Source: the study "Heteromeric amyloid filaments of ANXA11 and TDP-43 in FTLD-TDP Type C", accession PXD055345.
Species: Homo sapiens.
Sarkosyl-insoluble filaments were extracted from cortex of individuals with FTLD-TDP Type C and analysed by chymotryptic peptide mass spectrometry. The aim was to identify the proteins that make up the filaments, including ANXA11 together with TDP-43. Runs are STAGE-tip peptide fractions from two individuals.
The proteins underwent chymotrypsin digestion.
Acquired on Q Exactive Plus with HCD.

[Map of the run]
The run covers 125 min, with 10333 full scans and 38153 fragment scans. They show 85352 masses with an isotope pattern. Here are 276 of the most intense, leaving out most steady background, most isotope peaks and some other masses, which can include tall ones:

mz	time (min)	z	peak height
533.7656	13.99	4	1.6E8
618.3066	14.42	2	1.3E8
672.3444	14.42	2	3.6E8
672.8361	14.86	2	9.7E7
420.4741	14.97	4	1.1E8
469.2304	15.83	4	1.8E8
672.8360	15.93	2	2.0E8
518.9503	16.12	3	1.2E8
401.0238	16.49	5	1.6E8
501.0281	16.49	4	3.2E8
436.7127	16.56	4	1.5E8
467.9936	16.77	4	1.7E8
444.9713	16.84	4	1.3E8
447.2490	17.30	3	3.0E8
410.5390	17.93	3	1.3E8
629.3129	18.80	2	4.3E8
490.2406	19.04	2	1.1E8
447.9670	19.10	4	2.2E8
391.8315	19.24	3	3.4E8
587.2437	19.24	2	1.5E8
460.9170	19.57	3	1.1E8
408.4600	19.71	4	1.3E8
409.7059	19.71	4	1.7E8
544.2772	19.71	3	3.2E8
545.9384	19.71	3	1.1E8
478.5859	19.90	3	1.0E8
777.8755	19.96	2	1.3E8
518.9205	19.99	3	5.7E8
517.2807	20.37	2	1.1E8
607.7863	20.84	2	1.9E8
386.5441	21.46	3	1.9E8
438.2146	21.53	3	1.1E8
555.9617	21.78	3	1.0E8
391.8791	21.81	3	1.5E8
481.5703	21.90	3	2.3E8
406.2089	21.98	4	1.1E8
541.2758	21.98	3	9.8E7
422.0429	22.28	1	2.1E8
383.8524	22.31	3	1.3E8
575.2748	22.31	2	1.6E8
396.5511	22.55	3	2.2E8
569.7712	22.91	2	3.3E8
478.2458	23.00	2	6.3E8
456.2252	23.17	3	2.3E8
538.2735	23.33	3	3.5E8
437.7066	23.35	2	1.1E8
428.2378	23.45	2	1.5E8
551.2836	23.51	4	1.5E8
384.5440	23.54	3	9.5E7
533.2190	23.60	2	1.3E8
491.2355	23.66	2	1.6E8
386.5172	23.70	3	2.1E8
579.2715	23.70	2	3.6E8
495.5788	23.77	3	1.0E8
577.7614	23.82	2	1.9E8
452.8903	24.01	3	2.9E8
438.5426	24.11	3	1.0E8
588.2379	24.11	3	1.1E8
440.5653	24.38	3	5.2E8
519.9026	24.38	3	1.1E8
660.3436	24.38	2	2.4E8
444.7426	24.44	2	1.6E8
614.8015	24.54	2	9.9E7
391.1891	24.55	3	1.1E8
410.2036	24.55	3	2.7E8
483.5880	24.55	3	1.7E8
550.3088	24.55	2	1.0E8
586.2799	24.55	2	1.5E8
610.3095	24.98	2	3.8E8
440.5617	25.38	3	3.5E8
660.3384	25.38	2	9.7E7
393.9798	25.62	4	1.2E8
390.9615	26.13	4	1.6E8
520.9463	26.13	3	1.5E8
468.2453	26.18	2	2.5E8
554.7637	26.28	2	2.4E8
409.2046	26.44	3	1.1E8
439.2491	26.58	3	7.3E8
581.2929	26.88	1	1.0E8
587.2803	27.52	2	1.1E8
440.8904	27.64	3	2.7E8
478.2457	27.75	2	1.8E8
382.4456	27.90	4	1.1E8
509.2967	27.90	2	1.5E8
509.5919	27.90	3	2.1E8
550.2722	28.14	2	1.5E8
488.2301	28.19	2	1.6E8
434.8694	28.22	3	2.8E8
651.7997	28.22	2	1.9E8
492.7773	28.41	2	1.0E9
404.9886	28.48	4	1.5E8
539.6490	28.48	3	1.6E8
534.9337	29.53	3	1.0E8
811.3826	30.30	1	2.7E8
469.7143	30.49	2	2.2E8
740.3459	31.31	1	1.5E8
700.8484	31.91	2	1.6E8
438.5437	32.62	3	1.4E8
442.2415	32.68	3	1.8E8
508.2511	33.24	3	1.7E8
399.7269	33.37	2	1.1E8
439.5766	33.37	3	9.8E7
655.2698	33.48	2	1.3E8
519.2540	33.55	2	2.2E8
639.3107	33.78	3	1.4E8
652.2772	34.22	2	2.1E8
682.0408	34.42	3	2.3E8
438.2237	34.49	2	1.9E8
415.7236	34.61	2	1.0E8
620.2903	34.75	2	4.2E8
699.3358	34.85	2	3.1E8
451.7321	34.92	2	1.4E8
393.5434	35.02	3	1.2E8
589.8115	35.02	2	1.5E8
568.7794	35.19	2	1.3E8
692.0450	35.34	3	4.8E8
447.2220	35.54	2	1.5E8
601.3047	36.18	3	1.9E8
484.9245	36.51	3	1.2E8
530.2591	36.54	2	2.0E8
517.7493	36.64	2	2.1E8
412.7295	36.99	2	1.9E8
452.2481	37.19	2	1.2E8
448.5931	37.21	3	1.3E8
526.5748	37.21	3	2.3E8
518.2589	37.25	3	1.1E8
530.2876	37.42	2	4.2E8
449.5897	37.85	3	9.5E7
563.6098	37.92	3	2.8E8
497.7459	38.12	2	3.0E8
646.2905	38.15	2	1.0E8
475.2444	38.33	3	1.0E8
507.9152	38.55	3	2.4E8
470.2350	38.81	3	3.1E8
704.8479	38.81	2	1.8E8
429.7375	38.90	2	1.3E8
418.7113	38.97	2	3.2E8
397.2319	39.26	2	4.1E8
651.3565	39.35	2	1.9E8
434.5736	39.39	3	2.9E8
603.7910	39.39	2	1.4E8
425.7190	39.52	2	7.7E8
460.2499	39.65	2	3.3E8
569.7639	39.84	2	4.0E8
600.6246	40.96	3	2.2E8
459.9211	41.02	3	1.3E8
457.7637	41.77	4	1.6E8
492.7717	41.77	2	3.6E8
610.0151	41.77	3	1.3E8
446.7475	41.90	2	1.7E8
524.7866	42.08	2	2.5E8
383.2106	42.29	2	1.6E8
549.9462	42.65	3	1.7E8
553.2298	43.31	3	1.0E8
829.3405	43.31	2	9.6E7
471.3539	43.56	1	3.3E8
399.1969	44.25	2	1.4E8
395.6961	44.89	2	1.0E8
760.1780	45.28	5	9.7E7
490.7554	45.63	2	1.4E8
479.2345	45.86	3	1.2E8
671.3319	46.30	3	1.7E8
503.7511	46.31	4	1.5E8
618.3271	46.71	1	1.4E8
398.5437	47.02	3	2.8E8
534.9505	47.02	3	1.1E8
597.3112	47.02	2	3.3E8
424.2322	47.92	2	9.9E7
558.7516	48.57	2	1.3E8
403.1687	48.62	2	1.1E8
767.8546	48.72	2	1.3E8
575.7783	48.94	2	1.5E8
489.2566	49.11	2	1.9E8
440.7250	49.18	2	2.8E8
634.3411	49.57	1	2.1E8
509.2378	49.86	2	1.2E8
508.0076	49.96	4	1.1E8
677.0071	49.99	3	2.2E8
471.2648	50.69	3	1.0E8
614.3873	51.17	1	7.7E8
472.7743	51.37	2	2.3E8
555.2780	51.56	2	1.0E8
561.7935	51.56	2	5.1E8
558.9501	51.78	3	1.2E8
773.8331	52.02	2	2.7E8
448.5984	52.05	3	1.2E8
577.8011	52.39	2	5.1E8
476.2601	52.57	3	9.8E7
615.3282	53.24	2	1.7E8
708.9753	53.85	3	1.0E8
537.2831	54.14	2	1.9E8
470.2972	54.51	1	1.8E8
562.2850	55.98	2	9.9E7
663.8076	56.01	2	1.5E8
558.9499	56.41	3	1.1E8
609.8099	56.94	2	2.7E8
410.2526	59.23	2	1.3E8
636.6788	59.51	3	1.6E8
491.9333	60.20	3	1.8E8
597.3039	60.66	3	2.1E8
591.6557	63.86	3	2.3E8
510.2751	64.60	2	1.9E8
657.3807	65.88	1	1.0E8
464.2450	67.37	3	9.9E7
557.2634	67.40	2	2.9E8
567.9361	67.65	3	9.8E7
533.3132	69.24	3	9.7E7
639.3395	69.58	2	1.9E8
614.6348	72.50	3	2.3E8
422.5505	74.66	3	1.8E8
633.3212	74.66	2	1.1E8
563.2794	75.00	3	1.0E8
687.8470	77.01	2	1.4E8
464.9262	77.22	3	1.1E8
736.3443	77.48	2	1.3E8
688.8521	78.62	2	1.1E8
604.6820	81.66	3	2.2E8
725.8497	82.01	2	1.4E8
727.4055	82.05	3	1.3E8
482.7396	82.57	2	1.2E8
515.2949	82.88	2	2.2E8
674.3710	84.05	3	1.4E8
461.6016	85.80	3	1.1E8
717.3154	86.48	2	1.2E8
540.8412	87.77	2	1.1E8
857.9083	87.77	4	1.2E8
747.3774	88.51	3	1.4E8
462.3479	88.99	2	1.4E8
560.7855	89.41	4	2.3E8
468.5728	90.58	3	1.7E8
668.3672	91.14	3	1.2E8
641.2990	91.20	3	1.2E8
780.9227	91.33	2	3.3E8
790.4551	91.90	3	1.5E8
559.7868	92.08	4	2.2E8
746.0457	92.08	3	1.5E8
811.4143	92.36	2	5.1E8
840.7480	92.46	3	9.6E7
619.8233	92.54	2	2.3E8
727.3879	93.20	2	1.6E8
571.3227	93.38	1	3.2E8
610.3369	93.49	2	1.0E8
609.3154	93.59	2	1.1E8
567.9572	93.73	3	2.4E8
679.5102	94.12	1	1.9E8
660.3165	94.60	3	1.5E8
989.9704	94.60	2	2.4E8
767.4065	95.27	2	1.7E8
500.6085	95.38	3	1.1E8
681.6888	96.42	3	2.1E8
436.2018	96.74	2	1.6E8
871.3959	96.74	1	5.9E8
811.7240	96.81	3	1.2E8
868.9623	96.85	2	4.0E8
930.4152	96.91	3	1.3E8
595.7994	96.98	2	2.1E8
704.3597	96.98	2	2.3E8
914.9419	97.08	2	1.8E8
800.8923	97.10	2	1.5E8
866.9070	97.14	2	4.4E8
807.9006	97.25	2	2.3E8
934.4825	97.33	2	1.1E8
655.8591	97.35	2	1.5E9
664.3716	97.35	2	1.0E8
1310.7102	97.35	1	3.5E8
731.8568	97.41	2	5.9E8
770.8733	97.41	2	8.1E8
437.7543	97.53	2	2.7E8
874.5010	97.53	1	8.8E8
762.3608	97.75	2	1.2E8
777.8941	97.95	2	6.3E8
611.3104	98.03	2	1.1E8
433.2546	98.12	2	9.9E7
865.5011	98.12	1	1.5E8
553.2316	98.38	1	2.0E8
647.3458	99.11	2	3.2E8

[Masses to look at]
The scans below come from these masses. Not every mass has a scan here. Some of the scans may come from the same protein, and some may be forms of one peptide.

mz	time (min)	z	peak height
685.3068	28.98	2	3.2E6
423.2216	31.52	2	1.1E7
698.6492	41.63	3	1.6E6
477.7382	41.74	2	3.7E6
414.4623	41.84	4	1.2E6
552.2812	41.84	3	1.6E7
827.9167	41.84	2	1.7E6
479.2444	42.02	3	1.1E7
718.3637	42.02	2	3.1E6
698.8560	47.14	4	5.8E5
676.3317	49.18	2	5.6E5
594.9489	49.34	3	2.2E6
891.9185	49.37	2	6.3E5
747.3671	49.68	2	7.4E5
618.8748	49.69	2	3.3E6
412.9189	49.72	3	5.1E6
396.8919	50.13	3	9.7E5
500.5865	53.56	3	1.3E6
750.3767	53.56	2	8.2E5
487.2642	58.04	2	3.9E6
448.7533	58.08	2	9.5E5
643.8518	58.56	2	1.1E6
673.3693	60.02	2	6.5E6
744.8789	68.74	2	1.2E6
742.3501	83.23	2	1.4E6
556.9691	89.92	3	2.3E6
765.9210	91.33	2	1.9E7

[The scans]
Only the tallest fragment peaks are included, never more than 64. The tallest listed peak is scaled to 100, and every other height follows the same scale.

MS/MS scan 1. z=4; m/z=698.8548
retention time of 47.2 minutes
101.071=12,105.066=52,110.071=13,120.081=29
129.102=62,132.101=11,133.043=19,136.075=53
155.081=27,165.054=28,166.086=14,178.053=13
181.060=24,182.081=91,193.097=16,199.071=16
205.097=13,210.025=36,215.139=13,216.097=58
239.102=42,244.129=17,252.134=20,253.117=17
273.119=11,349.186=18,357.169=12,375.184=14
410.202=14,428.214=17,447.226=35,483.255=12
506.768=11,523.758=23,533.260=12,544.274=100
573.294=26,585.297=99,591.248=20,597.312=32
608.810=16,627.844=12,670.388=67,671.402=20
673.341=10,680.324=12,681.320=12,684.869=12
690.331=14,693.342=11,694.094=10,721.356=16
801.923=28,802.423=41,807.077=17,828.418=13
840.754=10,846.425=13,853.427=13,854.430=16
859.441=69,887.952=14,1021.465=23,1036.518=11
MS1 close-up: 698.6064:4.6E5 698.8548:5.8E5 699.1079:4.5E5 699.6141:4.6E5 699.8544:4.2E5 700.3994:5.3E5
Candidates: {"SQGTGTDKNKPNIKIC(cam)TQVKGPEAGY at M+1": "moderate", "SQGTGTDKN(deam)KPNIKIC(cam)TQVKGPEAGY": "very low"}
A deamidated peptide is hard to tell from a heavier isotope of the unmodified one.
Source protein: Saccharopine dehydrogenase-like oxidoreductase (SCCPDH, Q8NBX0)
Fragment matches (top candidate): 101.071 -> Q immonium | 133.043 -> C(cam) immonium | 136.075 -> Y immonium | 182.081 -> y1 | 199.071 -> b2-NH3 | 216.097 -> b2 | 239.102 -> y2 | 273.119 -> b3 | 410.202 -> b12(3+) | 721.356 -> y7 | 859.441 -> y24(3+) | 887.952 -> y16(2+)

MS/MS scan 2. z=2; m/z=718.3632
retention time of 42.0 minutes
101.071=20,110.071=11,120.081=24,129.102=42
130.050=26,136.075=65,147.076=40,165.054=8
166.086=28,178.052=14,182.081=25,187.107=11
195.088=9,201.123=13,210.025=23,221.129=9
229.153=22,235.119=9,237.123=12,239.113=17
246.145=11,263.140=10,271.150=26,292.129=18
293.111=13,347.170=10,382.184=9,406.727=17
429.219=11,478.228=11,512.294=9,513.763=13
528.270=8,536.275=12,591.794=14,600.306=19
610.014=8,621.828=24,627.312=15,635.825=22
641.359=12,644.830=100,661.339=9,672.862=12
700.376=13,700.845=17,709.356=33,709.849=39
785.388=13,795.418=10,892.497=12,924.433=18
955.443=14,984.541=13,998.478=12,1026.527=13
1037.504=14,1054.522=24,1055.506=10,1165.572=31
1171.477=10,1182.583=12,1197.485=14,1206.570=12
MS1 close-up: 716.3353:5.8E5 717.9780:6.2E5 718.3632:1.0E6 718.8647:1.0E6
Candidates: {"GGRGALGSRC(cam)VQAF": "very high"}
Source protein: Dihydropteridine reductase (QDPR, P09417)
Fragment matches: 101.071 -> Q immonium | 120.081 -> F immonium | 166.086 -> y1 | 237.123 -> y2 | 271.150 -> b3 | 347.170 -> y3-H2O | 382.184 -> b5-NH3 | 406.727 -> b9(2+) | 478.228 -> b10-NH3(2+) | 512.294 -> b6 | 536.275 -> b11(2+) | 591.794 -> b12-NH3(2+) | 600.306 -> b12(2+) | 627.312 -> b13-NH3(2+) | 635.825 -> b13(2+) | 661.339 -> y12(2+) | 709.356 -> parent-H2O(2+) | 709.849 -> parent-NH3(2+) | 795.418 -> b9-NH3 | 924.433 -> y8 | 955.443 -> b10-NH3 | 1054.522 -> b11-NH3 | 1165.572 -> y11 | 1182.583 -> b12-NH3

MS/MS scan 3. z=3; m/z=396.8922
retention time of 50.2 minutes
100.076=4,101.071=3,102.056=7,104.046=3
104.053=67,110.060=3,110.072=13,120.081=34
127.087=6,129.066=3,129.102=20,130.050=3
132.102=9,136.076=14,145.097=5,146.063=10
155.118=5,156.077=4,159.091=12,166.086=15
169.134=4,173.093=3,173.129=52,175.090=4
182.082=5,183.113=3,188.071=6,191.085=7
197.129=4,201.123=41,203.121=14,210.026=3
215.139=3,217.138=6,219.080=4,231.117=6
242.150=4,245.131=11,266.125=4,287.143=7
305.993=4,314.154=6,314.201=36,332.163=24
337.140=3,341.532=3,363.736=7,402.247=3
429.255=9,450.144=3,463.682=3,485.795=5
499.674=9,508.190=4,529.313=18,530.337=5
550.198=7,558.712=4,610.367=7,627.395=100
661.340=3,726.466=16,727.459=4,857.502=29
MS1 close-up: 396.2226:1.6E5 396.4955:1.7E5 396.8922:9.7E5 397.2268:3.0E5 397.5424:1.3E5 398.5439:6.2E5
Candidates: {"MSIMVPKRVQ": "very high"}
Source protein: Glia-derived nexin (SERPINE2, P07093)
Fragment matches: 101.071 -> Q immonium | 104.053 -> M immonium | 129.066 -> y1-H2O | 130.050 -> y1-NH3 | 169.134 -> int(VP-CO) | 173.129 -> int(SI-CO) | 183.113 -> int(SI-H2O) | 191.085 -> a2 | 197.129 -> int(VP) | 201.123 -> int(SI) | 203.121 -> int(MV-CO) | 217.138 -> int(IM-CO) | 219.080 -> b2 | 231.117 -> int(MV) | 245.131 -> int(IM) | 314.154 -> b3-H2O | 314.201 -> y5(2+) | 332.163 -> b3 | 363.736 -> y6(2+) | 402.247 -> y3 | 429.255 -> y7(2+) | 485.795 -> y8(2+) | 529.313 -> y9(2+) | 530.337 -> y4 | 610.367 -> y5-NH3 | 627.395 -> y5 | 726.466 -> y6 | 857.502 -> y7

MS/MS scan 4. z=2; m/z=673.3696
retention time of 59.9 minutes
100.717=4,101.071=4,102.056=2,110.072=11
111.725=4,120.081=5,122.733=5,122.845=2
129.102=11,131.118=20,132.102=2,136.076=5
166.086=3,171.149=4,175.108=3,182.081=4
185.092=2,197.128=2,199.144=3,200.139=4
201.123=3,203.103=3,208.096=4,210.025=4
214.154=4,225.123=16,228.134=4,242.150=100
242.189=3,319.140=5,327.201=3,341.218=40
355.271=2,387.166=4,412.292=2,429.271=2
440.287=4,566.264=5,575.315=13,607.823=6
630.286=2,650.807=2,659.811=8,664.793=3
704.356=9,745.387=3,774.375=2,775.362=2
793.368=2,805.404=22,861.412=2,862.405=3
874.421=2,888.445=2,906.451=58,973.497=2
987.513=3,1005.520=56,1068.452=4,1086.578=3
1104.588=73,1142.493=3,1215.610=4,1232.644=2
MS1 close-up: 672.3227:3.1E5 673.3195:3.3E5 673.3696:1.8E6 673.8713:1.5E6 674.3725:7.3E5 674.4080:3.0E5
Candidates: {"IQVVTTEGRTEL": "very high"}
Source protein: Dihydropteridine reductase (QDPR, P09417)
Fragment matches: 101.071 -> Q immonium | 102.056 -> E immonium | 132.102 -> y1 | 171.149 -> int(VV-CO) | 175.108 -> int(TT-CO) | 185.092 -> int(TT-H2O) | 199.144 -> int(VV) | 200.139 -> int(QV-CO) | 201.123 -> int(VT) | 203.103 -> int(TT) | 214.154 -> a2 | 225.123 -> b2-NH3 | 228.134 -> int(QV) | 242.150 -> b2 | 327.201 -> int(QVV) | 341.218 -> b3 | 412.292 -> a4 | 440.287 -> b4 | 575.315 -> y5 | 607.823 -> b11(2+) | 704.356 -> y6 | 805.404 -> y7 | 888.445 -> y8-H2O | 906.451 -> y8 | 987.513 -> y9-H2O | 1005.520 -> y9 | 1086.578 -> y10-H2O | 1104.588 -> y10 | 1215.610 -> y11-NH3 | 1232.644 -> y11

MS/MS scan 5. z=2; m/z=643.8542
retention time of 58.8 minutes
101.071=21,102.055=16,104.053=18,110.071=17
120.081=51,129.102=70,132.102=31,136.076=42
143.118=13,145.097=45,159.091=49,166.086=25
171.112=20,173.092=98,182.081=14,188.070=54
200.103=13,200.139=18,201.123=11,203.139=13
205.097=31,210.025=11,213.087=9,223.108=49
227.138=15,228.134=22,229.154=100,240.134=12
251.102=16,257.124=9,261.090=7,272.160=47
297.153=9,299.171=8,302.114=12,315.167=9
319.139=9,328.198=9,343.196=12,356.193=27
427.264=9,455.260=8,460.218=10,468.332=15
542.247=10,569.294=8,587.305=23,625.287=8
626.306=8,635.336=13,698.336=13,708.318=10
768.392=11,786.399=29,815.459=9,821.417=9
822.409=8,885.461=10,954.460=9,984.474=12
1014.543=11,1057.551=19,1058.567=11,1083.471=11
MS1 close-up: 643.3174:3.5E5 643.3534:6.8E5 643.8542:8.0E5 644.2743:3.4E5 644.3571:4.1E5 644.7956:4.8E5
Candidates: {"TAVAQTDLKEPL at M+1": "very high"}
Source protein: Glia-derived nexin (SERPINE2, P07093)
Fragment matches: 101.071 -> Q immonium | 102.055 -> E immonium | 132.102 -> y1 | 145.097 -> a2 | 173.092 -> b2 | 229.154 -> y2 | 272.160 -> b3 | 299.171 -> int(VAQ) | 343.196 -> b4 | 569.294 -> b11-NH3(2+) | 1014.543 -> y9 | 1057.551 -> b10

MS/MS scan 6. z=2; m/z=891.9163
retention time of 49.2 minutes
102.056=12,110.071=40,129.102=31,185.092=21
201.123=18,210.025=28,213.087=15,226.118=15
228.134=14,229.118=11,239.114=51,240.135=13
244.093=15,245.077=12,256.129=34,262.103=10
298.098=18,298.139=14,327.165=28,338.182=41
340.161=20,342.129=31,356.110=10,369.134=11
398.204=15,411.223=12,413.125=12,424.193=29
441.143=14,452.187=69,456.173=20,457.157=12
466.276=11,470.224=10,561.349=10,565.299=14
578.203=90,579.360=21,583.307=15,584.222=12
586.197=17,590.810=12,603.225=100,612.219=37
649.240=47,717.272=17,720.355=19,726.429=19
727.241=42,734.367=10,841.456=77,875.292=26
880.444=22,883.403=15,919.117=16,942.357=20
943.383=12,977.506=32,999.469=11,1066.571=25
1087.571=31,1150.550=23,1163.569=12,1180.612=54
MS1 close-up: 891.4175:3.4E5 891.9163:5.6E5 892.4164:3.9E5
Candidates: {"THVKIFDPQNPDENE": "very high"}
Source protein: Crk-like protein (CRKL, P46109)
Fragment matches: 102.056 -> E immonium | 110.071 -> H immonium | 239.114 -> b2 | 244.093 -> y2-H2O | 245.077 -> y2-NH3 | 262.103 -> y2 | 338.182 -> b3 | 340.161 -> int(PQN) | 342.129 -> int(PDE) | 456.173 -> int(NPDE) | 466.276 -> b4 | 561.349 -> b5-H2O | 579.360 -> b5 | 586.197 -> y5-NH3 | 590.810 -> b10(2+) | 603.225 -> y5 | 717.272 -> y6 | 726.429 -> b6 | 841.456 -> b7 | 883.403 -> parent-NH3(2+) | 1066.571 -> b9 | 1180.612 -> b10

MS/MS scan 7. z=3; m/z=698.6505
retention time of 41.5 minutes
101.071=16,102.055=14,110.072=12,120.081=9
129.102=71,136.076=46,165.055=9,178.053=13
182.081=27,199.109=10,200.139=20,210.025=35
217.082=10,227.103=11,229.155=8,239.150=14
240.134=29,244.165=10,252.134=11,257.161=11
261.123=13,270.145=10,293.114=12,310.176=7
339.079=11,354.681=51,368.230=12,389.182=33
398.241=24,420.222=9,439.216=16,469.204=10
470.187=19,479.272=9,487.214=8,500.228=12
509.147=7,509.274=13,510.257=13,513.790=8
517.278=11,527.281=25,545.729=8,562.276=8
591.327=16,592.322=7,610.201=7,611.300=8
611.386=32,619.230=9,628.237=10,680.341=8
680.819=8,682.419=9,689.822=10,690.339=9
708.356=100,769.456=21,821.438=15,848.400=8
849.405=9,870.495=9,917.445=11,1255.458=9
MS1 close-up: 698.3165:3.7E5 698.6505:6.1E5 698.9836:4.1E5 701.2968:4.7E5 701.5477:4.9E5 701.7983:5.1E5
Candidates: {"QKDDPENDNSELPTAKEY at M+1": "high"}
Source protein: Ubiquitin carboxyl-terminal hydrolase 7 (USP7, Q93009)
Fragment matches: 101.071 -> a1 | 102.055 -> E immonium | 120.081 -> b2-H2O(2+) | 136.076 -> Y immonium | 182.081 -> y1 | 199.109 -> int(PT) | 200.139 -> int(AK) | 217.082 -> int(SE) | 227.103 -> int(PE) | 239.150 -> b2-H2O | 240.134 -> b2-NH3 | 252.134 -> int(PTA-H2O) | 257.161 -> b2 | 270.145 -> int(PTA) | 293.114 -> y2-H2O | 354.681 -> y6(2+) | 398.241 -> int(PTAK) | 439.216 -> y3 | 469.204 -> b4-H2O | 470.187 -> b4-NH3 | 487.214 -> b4 | 510.257 -> y4 | 527.281 -> int(PTAKE) | 611.300 -> y5 | 628.237 -> b11-NH3(2+) | 690.339 -> y6-H2O | 708.356 -> y6 | 821.438 -> y7 | 1255.458 -> b11-NH3

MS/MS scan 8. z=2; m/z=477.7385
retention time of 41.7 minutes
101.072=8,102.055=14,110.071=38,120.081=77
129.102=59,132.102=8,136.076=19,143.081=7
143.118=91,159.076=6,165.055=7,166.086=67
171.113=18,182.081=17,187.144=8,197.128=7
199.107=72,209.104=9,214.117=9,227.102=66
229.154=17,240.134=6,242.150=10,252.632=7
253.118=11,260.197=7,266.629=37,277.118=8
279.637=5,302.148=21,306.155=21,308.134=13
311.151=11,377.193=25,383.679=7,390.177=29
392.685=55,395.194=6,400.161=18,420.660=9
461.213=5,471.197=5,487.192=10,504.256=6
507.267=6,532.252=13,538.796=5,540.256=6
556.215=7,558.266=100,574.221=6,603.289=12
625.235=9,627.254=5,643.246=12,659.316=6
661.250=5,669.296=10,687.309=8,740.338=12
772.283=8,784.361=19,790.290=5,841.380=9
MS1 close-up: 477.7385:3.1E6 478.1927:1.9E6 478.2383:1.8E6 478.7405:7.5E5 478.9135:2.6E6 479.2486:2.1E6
Candidates: {"GIPEPAHAY": "very high"}
Source protein: Crk-like protein (CRKL, P46109)
Fragment matches: 102.055 -> E immonium | 110.071 -> H immonium | 136.076 -> Y immonium | 143.118 -> a2 | 171.113 -> b2 | 182.081 -> y1 | 253.118 -> y2 | 279.637 -> y5(2+) | 306.155 -> int(PAH) | 377.193 -> int(PAHA) | 383.679 -> y7-H2O(2+) | 390.177 -> y3 | 392.685 -> y7(2+) | 395.194 -> int(PEPA) | 461.213 -> y4 | 532.252 -> int(PEPAH) | 558.266 -> y5 | 603.289 -> int(PEPAHA) | 669.296 -> y6-H2O | 687.309 -> y6 | 784.361 -> y7

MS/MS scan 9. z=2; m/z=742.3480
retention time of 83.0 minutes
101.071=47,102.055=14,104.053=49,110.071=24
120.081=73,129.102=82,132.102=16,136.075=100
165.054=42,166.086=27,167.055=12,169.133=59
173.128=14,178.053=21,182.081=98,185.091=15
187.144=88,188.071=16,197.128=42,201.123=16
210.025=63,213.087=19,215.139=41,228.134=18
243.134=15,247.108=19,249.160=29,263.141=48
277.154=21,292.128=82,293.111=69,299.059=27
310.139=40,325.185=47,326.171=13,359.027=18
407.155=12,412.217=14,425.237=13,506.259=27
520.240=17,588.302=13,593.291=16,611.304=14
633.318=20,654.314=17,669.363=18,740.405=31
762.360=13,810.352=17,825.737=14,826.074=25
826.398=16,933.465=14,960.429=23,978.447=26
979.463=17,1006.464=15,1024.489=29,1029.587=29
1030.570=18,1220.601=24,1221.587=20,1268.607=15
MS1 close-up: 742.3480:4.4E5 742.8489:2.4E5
Candidates: {"LYENLEESPVQY": "very high"}
Source protein: Saccharopine dehydrogenase-like oxidoreductase (SCCPDH, Q8NBX0)
Fragment matches: 101.071 -> Q immonium | 102.055 -> E immonium | 136.075 -> Y immonium | 182.081 -> y1 | 249.160 -> a2 | 277.154 -> b2 | 292.128 -> y2-H2O | 293.111 -> y2-NH3 | 310.139 -> y2 | 325.185 -> int(PVQ) | 407.155 -> int(YEN) | 412.217 -> int(SPVQ) | 506.259 -> y4 | 520.240 -> b4 | 593.291 -> y5 | 633.318 -> b5 | 762.360 -> b6 | 960.429 -> b8-H2O | 978.447 -> b8

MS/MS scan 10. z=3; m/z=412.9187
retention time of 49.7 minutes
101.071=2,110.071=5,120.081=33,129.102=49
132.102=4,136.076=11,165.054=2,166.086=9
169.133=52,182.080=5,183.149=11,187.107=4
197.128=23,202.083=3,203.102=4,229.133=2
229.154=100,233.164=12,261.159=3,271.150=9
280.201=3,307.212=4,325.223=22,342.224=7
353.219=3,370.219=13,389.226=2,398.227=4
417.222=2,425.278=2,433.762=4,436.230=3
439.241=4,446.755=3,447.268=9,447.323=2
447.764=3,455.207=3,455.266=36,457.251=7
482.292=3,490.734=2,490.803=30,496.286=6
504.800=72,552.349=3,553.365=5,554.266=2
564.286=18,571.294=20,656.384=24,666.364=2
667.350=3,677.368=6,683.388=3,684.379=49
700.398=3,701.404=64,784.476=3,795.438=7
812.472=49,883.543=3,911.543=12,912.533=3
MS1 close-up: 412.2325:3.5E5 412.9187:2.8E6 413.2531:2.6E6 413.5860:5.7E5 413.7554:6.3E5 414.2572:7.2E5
Candidates: {"RNVSNLKPVPL": "very high"}
Source protein: Saccharopine dehydrogenase-like oxidoreductase (SCCPDH, Q8NBX0)
Fragment matches: 132.102 -> y1 | 169.133 -> int(PV-CO) | 187.107 -> int(VS) | 197.128 -> int(PV) | 202.083 -> int(SN) | 229.154 -> y2 | 271.150 -> b2 | 325.223 -> int(KPV) | 342.224 -> a3 | 370.219 -> b3 | 398.227 -> b7-NH3(2+) | 425.278 -> y4 | 439.241 -> b4-H2O | 446.755 -> b8-NH3(2+) | 455.266 -> b8(2+) | 457.251 -> b4 | 496.286 -> b9-NH3(2+) | 504.800 -> b9(2+) | 553.365 -> y5 | 554.266 -> b5-NH3 | 571.294 -> b5 | 656.384 -> a6 | 666.364 -> b6-H2O | 667.350 -> b6-NH3 | 684.379 -> b6 | 784.476 -> a7 | 795.438 -> b7-NH3 | 812.472 -> b7

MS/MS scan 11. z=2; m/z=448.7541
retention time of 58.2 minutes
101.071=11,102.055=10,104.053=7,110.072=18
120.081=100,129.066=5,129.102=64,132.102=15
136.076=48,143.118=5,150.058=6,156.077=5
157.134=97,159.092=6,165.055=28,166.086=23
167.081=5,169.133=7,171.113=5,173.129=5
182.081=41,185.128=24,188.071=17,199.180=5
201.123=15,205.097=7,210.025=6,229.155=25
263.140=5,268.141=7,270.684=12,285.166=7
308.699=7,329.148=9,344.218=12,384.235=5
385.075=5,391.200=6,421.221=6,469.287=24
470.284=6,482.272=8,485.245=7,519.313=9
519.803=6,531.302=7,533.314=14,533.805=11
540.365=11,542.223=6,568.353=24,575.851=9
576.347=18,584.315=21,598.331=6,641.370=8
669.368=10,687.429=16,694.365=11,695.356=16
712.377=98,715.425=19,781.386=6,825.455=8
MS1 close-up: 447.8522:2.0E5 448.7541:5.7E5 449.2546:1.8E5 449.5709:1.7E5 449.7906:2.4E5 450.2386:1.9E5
Candidates: {"ALQRVFY": "very high"}
Source protein: Ubiquitin carboxyl-terminal hydrolase 7 (USP7, Q93009)
Fragment matches: 101.071 -> Q immonium | 120.081 -> F immonium | 136.076 -> Y immonium | 157.134 -> a2 | 182.081 -> y1 | 185.128 -> b2 | 285.166 -> int(QR) | 329.148 -> y2 | 384.235 -> int(QRV) | 469.287 -> b4 | 531.302 -> int(QRVF) | 568.353 -> b5 | 584.315 -> y4 | 687.429 -> a6 | 695.356 -> y5-NH3 | 712.377 -> y5 | 715.425 -> b6 | 825.455 -> y6

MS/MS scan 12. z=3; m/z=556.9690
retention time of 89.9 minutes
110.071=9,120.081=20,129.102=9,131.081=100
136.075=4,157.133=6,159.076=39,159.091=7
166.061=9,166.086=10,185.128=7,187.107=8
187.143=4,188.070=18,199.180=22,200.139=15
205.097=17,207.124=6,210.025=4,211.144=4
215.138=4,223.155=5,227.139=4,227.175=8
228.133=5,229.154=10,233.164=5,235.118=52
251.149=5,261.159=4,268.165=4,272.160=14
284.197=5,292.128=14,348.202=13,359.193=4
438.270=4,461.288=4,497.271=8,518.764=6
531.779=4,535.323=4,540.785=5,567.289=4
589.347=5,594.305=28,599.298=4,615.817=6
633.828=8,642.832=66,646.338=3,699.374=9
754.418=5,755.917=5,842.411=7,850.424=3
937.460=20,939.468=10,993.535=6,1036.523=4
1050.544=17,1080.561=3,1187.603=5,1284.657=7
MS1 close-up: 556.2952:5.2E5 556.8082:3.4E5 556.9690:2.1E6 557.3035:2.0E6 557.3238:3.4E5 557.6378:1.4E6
Candidates: {"SAIIPHISTKTIDSW": "very high"}
Source protein: Glia-derived nexin (SERPINE2, P07093)
Fragment matches: 110.071 -> H immonium | 131.081 -> a2 | 157.133 -> int(AI-CO) | 159.076 -> b2 | 159.091 -> W immonium | 185.128 -> int(AI) | 187.143 -> int(TI-CO) | 199.180 -> int(II-CO) | 205.097 -> y1 | 207.124 -> int(PH-CO) | 211.144 -> int(IP) | 215.138 -> int(TI) | 223.155 -> int(HI-CO) | 227.175 -> int(II) | 235.118 -> int(PH) | 251.149 -> int(HI) | 272.160 -> b3 | 292.128 -> y2 | 348.202 -> int(IPH) | 461.288 -> int(IIPH) | 594.305 -> y10(2+) | 633.828 -> y11-H2O(2+) | 642.832 -> y11(2+) | 699.374 -> y12(2+) | 755.917 -> y13(2+) | 850.424 -> y7 | 937.460 -> y8 | 1050.544 -> y9 | 1187.603 -> y10 | 1284.657 -> y11

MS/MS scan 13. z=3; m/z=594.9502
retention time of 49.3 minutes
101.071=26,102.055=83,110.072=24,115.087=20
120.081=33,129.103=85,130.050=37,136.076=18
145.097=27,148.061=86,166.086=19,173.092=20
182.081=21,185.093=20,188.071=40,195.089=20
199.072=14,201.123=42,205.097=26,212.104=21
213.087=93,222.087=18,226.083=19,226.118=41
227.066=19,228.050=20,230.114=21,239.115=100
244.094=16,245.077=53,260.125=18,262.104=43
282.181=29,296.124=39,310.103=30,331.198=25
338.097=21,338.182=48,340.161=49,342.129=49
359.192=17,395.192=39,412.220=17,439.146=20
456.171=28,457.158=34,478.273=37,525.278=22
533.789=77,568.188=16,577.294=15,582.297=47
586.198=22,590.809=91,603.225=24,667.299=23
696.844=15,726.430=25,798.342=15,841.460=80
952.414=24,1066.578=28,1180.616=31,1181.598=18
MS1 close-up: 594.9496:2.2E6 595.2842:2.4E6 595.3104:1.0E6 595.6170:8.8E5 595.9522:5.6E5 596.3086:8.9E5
The same neutral mass as scan 6, in a different charge state and at about the same time. Recurring here: scan 6's b3, b6, b7, b9, b10, b10(2+), y2 and y5.
Candidates: {"THVKIFDPQNPDENE": "very high"}
Source protein: Crk-like protein (CRKL, P46109)
Fragment matches: 101.071 -> Q immonium | 102.055 -> E immonium | 110.072 -> H immonium | 120.081 -> F immonium | 130.050 -> y1-H2O | 148.061 -> y1 | 185.093 -> int(DP-CO) | 212.104 -> int(NP) | 213.087 -> int(DP) | 226.118 -> int(PQ) | 239.115 -> b2 | 244.094 -> y2-H2O | 245.077 -> y2-NH3 | 262.104 -> y2 | 338.182 -> b3 | 340.161 -> int(PQN) | 342.129 -> int(PDE) | 456.171 -> int(NPDE) | 525.278 -> b9-NH3(2+) | 533.789 -> b9(2+) | 582.297 -> b10-NH3(2+) | 586.198 -> y5-NH3 | 590.809 -> b10(2+) | 603.225 -> y5 | 696.844 -> b12(2+) | 726.430 -> b6 | 841.460 -> b7 | 1066.578 -> b9 | 1180.616 -> b10

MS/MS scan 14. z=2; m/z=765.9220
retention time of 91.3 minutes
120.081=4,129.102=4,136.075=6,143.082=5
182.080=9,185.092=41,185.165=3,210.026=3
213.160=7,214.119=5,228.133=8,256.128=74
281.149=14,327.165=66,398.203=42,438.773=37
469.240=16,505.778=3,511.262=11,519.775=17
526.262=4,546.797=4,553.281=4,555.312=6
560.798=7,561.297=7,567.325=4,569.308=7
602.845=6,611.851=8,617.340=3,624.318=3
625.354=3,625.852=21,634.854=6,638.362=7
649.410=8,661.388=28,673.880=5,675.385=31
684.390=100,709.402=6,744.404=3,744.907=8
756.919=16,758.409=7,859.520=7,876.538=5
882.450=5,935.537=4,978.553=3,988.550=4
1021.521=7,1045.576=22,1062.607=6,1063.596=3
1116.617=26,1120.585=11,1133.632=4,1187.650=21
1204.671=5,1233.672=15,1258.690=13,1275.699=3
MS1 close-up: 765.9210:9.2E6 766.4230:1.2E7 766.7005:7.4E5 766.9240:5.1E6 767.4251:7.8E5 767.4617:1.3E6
Candidates: {"(ac)-AAAAAAGEARRVLVY": "very high"}
Source protein: Dihydropteridine reductase (QDPR, P09417)
Fragment matches: 136.075 -> Y immonium | 143.082 -> int(AA) | 182.080 -> y1 | 185.092 -> b2 | 185.165 -> int(VL-CO) | 213.160 -> int(VL) | 214.119 -> int(AAA) | 228.133 -> a3 | 256.128 -> b3 | 281.149 -> y2 | 327.165 -> b4 | 398.203 -> b5 | 438.773 -> y7(2+) | 469.240 -> b6 | 511.262 -> b11-NH3(2+) | 519.775 -> b11(2+) | 526.262 -> b7 | 560.798 -> b12-NH3(2+) | 561.297 -> b12-NH3(2+) 13C | 567.325 -> y10(2+) | 569.308 -> b12(2+) | 602.845 -> y11(2+) | 617.340 -> b13-NH3(2+) | 625.852 -> b13(2+) | 638.362 -> y12(2+) | 649.410 -> y5 | 673.880 -> y13(2+) | 675.385 -> b14(2+) | 709.402 -> y14(2+) | 756.919 -> parent-H2O(2+) | 859.520 -> y7-NH3 | 876.538 -> y7 | 882.450 -> b10 | 988.550 -> y8-NH3 | 1021.521 -> b11-NH3 | 1045.576 -> y9-NH3 | 1062.607 -> y9 | 1116.617 -> y10-NH3 | 1120.585 -> b12-NH3 | 1133.632 -> y10 | 1187.650 -> y11-NH3 | 1204.671 -> y11 | 1233.672 -> b13-NH3 | 1258.690 -> y12-NH3

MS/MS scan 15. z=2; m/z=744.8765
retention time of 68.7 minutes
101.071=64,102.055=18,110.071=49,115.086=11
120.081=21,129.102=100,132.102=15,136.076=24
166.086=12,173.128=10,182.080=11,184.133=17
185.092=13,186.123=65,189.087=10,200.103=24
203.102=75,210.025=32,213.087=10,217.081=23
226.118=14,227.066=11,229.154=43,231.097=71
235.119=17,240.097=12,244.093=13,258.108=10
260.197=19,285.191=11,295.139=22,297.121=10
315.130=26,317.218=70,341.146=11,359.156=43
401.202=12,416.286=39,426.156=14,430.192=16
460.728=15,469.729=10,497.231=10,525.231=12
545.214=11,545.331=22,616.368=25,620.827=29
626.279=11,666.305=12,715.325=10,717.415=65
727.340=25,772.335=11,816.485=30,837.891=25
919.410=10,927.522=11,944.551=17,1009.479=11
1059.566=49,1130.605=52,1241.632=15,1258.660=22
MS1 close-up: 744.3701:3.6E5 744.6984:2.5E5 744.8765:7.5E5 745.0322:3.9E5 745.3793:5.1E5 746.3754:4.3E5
Candidates: {"TEQADQVTAEVGKL": "very high"}
Source protein: Dihydropteridine reductase (QDPR, P09417)
Fragment matches: 101.071 -> Q immonium | 102.055 -> E immonium | 132.102 -> y1 | 186.123 -> int(GK) | 200.103 -> int(QA) | 203.102 -> a2 | 213.087 -> b2-H2O | 231.097 -> b2 | 240.097 -> int(EQ-H2O) | 244.093 -> int(DQ) | 258.108 -> int(EQ) | 260.197 -> y2 | 285.191 -> int(VGK) | 315.130 -> int(QAD) | 317.218 -> y3 | 341.146 -> b3-H2O | 359.156 -> b3 | 401.202 -> int(VTAE) | 416.286 -> y4 | 430.192 -> b4 | 545.214 -> b5 | 545.331 -> y5 | 616.368 -> y6 | 620.827 -> y12-H2O(2+) | 717.415 -> y7 | 816.485 -> y8 | 927.522 -> y9-NH3 | 944.551 -> y9 | 1059.566 -> y10 | 1130.605 -> y11 | 1241.632 -> y12-NH3 | 1258.660 -> y12

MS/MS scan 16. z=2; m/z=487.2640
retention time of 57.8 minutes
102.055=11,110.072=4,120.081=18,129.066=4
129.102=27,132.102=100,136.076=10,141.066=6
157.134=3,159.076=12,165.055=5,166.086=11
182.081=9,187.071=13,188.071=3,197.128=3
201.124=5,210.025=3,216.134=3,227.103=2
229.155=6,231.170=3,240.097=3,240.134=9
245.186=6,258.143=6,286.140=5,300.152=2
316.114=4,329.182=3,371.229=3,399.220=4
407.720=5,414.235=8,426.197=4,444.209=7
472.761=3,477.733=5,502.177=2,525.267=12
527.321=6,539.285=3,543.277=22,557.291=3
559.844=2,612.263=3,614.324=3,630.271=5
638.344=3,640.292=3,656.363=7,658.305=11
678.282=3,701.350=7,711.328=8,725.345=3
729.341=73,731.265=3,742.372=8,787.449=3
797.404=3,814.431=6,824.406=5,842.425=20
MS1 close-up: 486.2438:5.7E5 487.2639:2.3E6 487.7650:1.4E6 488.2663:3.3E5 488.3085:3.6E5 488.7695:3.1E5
Candidates: {"GEEKVDAIL": "very high"}
Source protein: Dihydropteridine reductase (QDPR, P09417)
Fragment matches: 102.055 -> E immonium | 132.102 -> y1 | 159.076 -> a2 | 187.071 -> b2 | 240.134 -> int(EK-H2O) | 245.186 -> y2 | 258.143 -> int(EK) | 286.140 -> int(VDA) | 316.114 -> b3 | 399.220 -> int(VDAI) | 414.235 -> int(KVDA) | 426.197 -> b4-H2O | 444.209 -> b4 | 525.267 -> b5-H2O | 543.277 -> b5 | 640.292 -> b6-H2O | 658.305 -> b6 | 701.350 -> a7 | 711.328 -> b7-H2O | 729.341 -> b7 | 787.449 -> y7 | 814.431 -> a8 | 842.425 -> b8

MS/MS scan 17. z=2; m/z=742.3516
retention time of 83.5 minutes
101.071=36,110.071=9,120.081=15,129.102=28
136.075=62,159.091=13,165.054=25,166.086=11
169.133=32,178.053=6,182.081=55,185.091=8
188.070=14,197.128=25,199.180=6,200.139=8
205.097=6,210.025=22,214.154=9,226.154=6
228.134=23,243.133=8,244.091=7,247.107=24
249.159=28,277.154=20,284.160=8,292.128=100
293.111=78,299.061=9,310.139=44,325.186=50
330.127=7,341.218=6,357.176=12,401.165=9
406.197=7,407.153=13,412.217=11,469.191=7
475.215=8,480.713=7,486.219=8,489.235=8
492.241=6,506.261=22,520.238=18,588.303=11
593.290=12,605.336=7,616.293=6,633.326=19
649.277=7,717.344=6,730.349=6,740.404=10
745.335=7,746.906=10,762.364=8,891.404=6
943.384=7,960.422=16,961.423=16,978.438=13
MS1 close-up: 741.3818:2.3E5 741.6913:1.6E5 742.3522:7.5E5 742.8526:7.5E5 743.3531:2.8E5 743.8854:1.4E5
Same precursor as scan 9. Recurring here: scan 9's b4, b5, b6, b8, y1, y2, y4 and y5.
Candidates: {"LYENLEESPVQY": "very high"}
Source protein: Saccharopine dehydrogenase-like oxidoreductase (SCCPDH, Q8NBX0)
Fragment matches: 101.071 -> Q immonium | 136.075 -> Y immonium | 169.133 -> int(PV-CO) | 182.081 -> y1 | 185.091 -> int(SP) | 197.128 -> int(PV) | 200.139 -> int(NL-CO) | 228.134 -> int(NL) | 243.133 -> int(LE) | 244.091 -> int(EN) | 249.159 -> a2 | 277.154 -> b2 | 284.160 -> int(SPV) | 292.128 -> y2-H2O | 293.111 -> y2-NH3 | 310.139 -> y2 | 325.186 -> int(PVQ) | 357.176 -> int(ENL) | 406.197 -> b3 | 407.153 -> int(YEN) | 412.217 -> int(SPVQ) | 486.219 -> int(ENLE) | 489.235 -> y4-NH3 | 492.241 -> a4 | 506.261 -> y4 | 520.238 -> b4 | 593.290 -> y5 | 616.293 -> b5-NH3 | 633.326 -> b5 | 745.335 -> b6-NH3 | 762.364 -> b6 | 891.404 -> b7 | 960.422 -> b8-H2O | 961.423 -> b8-H2O 13C | 978.438 -> b8

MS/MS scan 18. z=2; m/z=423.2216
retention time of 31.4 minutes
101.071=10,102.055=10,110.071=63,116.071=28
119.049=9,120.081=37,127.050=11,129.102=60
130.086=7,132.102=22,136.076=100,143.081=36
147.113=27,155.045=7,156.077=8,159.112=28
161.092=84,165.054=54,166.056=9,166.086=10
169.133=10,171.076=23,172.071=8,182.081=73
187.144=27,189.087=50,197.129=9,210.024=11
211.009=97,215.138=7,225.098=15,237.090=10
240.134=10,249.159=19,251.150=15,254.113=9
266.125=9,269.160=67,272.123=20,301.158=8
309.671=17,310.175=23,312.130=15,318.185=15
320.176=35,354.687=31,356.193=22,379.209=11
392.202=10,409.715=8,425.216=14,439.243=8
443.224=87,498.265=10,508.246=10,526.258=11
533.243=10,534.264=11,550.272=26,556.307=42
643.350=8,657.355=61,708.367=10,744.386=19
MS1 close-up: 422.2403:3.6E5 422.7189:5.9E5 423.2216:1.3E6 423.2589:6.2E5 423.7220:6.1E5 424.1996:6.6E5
Candidates: {"TSTISSHL": "very high"}
Source protein: Dihydropteridine reductase (QDPR, P09417)
Fragment matches: 110.071 -> H immonium | 132.102 -> y1 | 161.092 -> a2 | 171.076 -> b2-H2O | 189.087 -> b2 | 251.150 -> y2-H2O | 269.160 -> y2 | 272.123 -> b3-H2O | 312.130 -> int(SSH) | 320.176 -> y6-H2O(2+) | 356.193 -> y3 | 425.216 -> y4-H2O | 443.224 -> y4 | 556.307 -> y5 | 657.355 -> y6 | 744.386 -> y7

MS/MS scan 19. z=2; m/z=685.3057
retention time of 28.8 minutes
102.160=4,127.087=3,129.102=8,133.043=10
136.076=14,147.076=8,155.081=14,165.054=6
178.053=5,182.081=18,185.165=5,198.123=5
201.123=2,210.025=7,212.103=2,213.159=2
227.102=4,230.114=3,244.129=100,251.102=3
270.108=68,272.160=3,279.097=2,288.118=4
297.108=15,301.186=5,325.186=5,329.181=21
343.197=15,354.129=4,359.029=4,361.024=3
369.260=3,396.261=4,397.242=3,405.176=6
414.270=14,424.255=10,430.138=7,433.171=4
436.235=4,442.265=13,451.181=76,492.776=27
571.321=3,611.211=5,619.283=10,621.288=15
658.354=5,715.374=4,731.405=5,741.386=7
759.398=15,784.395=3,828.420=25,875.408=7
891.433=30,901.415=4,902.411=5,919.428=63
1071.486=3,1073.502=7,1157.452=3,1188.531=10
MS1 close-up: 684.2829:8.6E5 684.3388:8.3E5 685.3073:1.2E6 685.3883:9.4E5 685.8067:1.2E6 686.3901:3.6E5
Candidates: {"LVRDSSTC(cam)PGDY": "very high"}
Source protein: Crk-like protein (CRKL, P46109)
Fragment matches: 133.043 -> C(cam) immonium | 136.076 -> Y immonium | 182.081 -> y1 | 185.165 -> a2 | 213.159 -> b2 | 270.108 -> int(PGD) | 279.097 -> y2-H2O | 297.108 -> y2 | 354.129 -> y3 | 369.260 -> b3 | 430.138 -> int(C(cam)PGD) | 433.171 -> y4-H2O | 451.181 -> y4 | 571.321 -> b5 | 611.211 -> y5 | 658.354 -> b6 | 731.405 -> a7 | 741.386 -> b7-H2O | 759.398 -> b7 | 891.433 -> a8 | 901.415 -> b8-H2O | 919.428 -> b8 | 1073.502 -> b10 | 1157.452 -> y10 | 1188.531 -> b11

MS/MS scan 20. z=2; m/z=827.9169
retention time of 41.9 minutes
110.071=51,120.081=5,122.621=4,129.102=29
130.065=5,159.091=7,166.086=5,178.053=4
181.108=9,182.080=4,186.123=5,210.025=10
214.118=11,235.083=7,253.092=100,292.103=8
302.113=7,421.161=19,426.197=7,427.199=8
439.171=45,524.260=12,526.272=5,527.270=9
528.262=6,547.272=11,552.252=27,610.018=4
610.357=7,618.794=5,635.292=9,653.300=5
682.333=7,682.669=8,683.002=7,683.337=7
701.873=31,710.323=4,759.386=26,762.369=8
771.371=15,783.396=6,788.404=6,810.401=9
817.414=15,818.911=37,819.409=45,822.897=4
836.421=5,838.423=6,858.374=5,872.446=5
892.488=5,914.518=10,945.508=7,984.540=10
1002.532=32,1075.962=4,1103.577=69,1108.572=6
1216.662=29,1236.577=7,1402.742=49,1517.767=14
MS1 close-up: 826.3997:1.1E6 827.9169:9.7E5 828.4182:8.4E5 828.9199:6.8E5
Candidates: {"HDWITGKNRPSSGSL": "very high"}
Source protein: Dihydropteridine reductase (QDPR, P09417)
Fragment matches: 110.071 -> H immonium | 159.091 -> W immonium | 186.123 -> int(GK) | 235.083 -> b2-H2O | 253.092 -> b2 | 302.113 -> int(DW) | 421.161 -> b3-H2O | 439.171 -> b3 | 524.260 -> a4 | 547.272 -> y6 | 552.252 -> b4 | 635.292 -> b5-H2O | 653.300 -> b5 | 682.333 -> a6 | 701.873 -> y13(2+) | 710.323 -> b6 | 759.386 -> y14(2+) | 762.369 -> b14(2+) | 817.414 -> y8 | 818.911 -> parent-H2O(2+) | 819.409 -> parent-NH3(2+) | 838.423 -> b7 | 945.508 -> y9 | 1002.532 -> y10 | 1103.577 -> y11 | 1216.662 -> y12 | 1402.742 -> y13 | 1517.767 -> y14

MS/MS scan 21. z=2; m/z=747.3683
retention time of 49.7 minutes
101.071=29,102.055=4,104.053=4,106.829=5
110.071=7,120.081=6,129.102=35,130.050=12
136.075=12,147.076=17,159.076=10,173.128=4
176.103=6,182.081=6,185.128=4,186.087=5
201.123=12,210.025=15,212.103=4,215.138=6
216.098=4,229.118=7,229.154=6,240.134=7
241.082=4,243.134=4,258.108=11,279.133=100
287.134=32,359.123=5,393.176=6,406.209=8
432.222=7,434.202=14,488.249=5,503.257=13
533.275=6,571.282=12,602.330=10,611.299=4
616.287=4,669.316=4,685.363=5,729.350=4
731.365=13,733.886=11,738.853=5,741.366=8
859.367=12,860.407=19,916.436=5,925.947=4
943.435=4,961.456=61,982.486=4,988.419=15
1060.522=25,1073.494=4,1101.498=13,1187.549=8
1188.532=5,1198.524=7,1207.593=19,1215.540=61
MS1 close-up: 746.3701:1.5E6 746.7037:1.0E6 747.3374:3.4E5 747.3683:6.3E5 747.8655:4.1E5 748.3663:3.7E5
Candidates: {"TGQFVTEEVAREQ": "very high"}
Source protein: Saccharopine dehydrogenase-like oxidoreductase (SCCPDH, Q8NBX0)
Fragment matches: 101.071 -> Q immonium | 102.055 -> E immonium | 120.081 -> F immonium | 130.050 -> y1-NH3 | 147.076 -> y1 | 159.076 -> b2 | 258.108 -> y2-H2O | 287.134 -> b3 | 406.209 -> a4 | 432.222 -> y3 | 434.202 -> b4 | 503.257 -> y4 | 533.275 -> b5 | 602.330 -> y5 | 731.365 -> y6 | 738.853 -> parent-NH3(2+) | 860.407 -> y7 | 943.435 -> y8-H2O | 961.456 -> y8 | 1060.522 -> y9 | 1207.593 -> y10

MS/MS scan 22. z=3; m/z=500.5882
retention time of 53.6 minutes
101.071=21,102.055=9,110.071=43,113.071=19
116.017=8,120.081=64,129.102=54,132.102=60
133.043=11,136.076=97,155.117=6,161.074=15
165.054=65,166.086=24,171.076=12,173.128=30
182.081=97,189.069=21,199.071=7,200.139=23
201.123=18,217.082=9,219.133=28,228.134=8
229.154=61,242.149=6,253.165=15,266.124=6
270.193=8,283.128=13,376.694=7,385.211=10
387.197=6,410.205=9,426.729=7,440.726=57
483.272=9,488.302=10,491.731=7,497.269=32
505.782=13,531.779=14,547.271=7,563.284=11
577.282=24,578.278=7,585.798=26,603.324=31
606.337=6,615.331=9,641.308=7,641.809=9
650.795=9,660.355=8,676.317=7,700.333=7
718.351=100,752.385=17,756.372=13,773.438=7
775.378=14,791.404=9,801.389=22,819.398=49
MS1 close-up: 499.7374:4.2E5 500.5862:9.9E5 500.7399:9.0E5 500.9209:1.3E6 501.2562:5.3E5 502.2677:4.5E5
Candidates: {"GMAKGAVHQLC(cam)QSL": "very high"}
Source protein: Dihydropteridine reductase (QDPR, P09417)
Fragment matches: 101.071 -> Q immonium | 110.071 -> H immonium | 132.102 -> y1 | 133.043 -> C(cam) immonium | 161.074 -> a2 | 189.069 -> b2 | 201.123 -> y2-H2O | 219.133 -> y2 | 228.134 -> int(GAV) | 376.694 -> b8(2+) | 440.726 -> b9(2+) | 497.269 -> b10(2+) | 577.282 -> b11(2+) | 615.331 -> b7 | 641.308 -> b12(2+) | 641.809 -> b12(2+) 13C | 676.317 -> b13-NH3(2+) | 752.385 -> b8

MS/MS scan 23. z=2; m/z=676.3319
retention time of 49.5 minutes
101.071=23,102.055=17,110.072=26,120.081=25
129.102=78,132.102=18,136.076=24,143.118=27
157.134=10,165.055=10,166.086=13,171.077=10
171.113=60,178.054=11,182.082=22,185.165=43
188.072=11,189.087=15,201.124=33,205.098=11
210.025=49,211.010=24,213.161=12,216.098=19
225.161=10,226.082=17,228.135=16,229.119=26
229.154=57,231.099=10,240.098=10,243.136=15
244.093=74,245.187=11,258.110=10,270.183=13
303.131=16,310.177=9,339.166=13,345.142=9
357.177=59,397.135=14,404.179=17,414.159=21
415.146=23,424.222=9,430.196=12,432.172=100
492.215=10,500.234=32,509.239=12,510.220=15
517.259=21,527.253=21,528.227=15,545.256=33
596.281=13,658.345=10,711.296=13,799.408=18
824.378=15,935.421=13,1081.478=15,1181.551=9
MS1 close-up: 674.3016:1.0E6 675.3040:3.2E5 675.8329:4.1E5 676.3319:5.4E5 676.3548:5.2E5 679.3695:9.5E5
Candidates: {"VAVEQLDGDNKY at M+1": "very high"}
Source protein: Ubiquitin carboxyl-terminal hydrolase 7 (USP7, Q93009)
Fragment matches: 101.071 -> Q immonium | 102.055 -> E immonium | 136.076 -> Y immonium | 143.118 -> a2 | 171.113 -> b2 | 182.082 -> y1 | 270.183 -> b3 | 310.177 -> y2 | 404.179 -> y7-NH3(2+) | 424.222 -> y3 | 711.296 -> y6 | 824.378 -> y7 | 935.421 -> y8-NH3 | 1081.478 -> y9

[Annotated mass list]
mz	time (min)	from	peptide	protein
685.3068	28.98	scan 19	LVRDSSTC(cam)PGDY	CRKL
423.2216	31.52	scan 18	TSTISSHL	QDPR
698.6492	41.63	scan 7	QKDDPENDNSELPTAKEY at M+1	USP7
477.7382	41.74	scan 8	GIPEPAHAY	CRKL
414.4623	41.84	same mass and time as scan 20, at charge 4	HDWITGKNRPSSGSL	QDPR
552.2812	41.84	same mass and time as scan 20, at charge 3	HDWITGKNRPSSGSL	QDPR
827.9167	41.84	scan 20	HDWITGKNRPSSGSL	QDPR
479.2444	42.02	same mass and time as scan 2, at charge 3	GGRGALGSRC(cam)VQAF	QDPR
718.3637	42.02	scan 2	GGRGALGSRC(cam)VQAF	QDPR
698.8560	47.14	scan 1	SQGTGTDKNKPNIKIC(cam)TQVKGPEAGY at M+1 (uncertain)	SCCPDH
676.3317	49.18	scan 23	VAVEQLDGDNKY at M+1	USP7
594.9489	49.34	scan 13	THVKIFDPQNPDENE	CRKL
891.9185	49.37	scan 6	THVKIFDPQNPDENE	CRKL
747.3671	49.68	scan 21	TGQFVTEEVAREQ	SCCPDH
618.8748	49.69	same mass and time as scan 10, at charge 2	RNVSNLKPVPL	SCCPDH
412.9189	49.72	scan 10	RNVSNLKPVPL	SCCPDH
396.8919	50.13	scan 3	MSIMVPKRVQ	SERPINE2
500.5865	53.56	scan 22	GMAKGAVHQLC(cam)QSL	QDPR
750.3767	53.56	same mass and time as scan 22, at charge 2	GMAKGAVHQLC(cam)QSL	QDPR
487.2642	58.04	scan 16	GEEKVDAIL	QDPR
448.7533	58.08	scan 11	ALQRVFY	USP7
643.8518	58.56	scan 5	TAVAQTDLKEPL at M+1	SERPINE2
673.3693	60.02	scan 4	IQVVTTEGRTEL	QDPR
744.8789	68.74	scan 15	TEQADQVTAEVGKL	QDPR
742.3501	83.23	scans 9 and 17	LYENLEESPVQY	SCCPDH
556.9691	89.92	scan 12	SAIIPHISTKTIDSW	SERPINE2
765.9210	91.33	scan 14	(ac)-AAAAAAGEARRVLVY	QDPR

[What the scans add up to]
- Scans 1, 9, 10, 17 and 21: 4 peptides of Saccharopine dehydrogenase-like oxidoreductase (SCCPDH, Q8NBX0). These scans cover residues 19-31, 214-224, 263-274 and 346-371 of its 429 residues.
- Scans 2, 4, 14, 15, 16, 18, 20 and 22: 8 peptides of Dihydropteridine reductase (QDPR, P09417). These scans cover residues 2-30, 61-74, 76-84, 114-121, 151-164 and 213-239 of its 244 residues.
- Scans 3, 5 and 12: 3 peptides of Glia-derived nexin (SERPINE2, P07093). These scans cover residues 266-290 and 297-308 of its 398 residues.
- Scans 6, 8, 13 and 19: 3 peptides of Crk-like protein (CRKL, P46109). These scans cover residues 37-48, 199-207 and 289-303 of its 303 residues.
- Scans 7, 11 and 23: 3 peptides of Ubiquitin carboxyl-terminal hydrolase 7 (USP7, Q93009). These scans cover residues 259-265, 368-379 and 769-786 of its 1102 residues.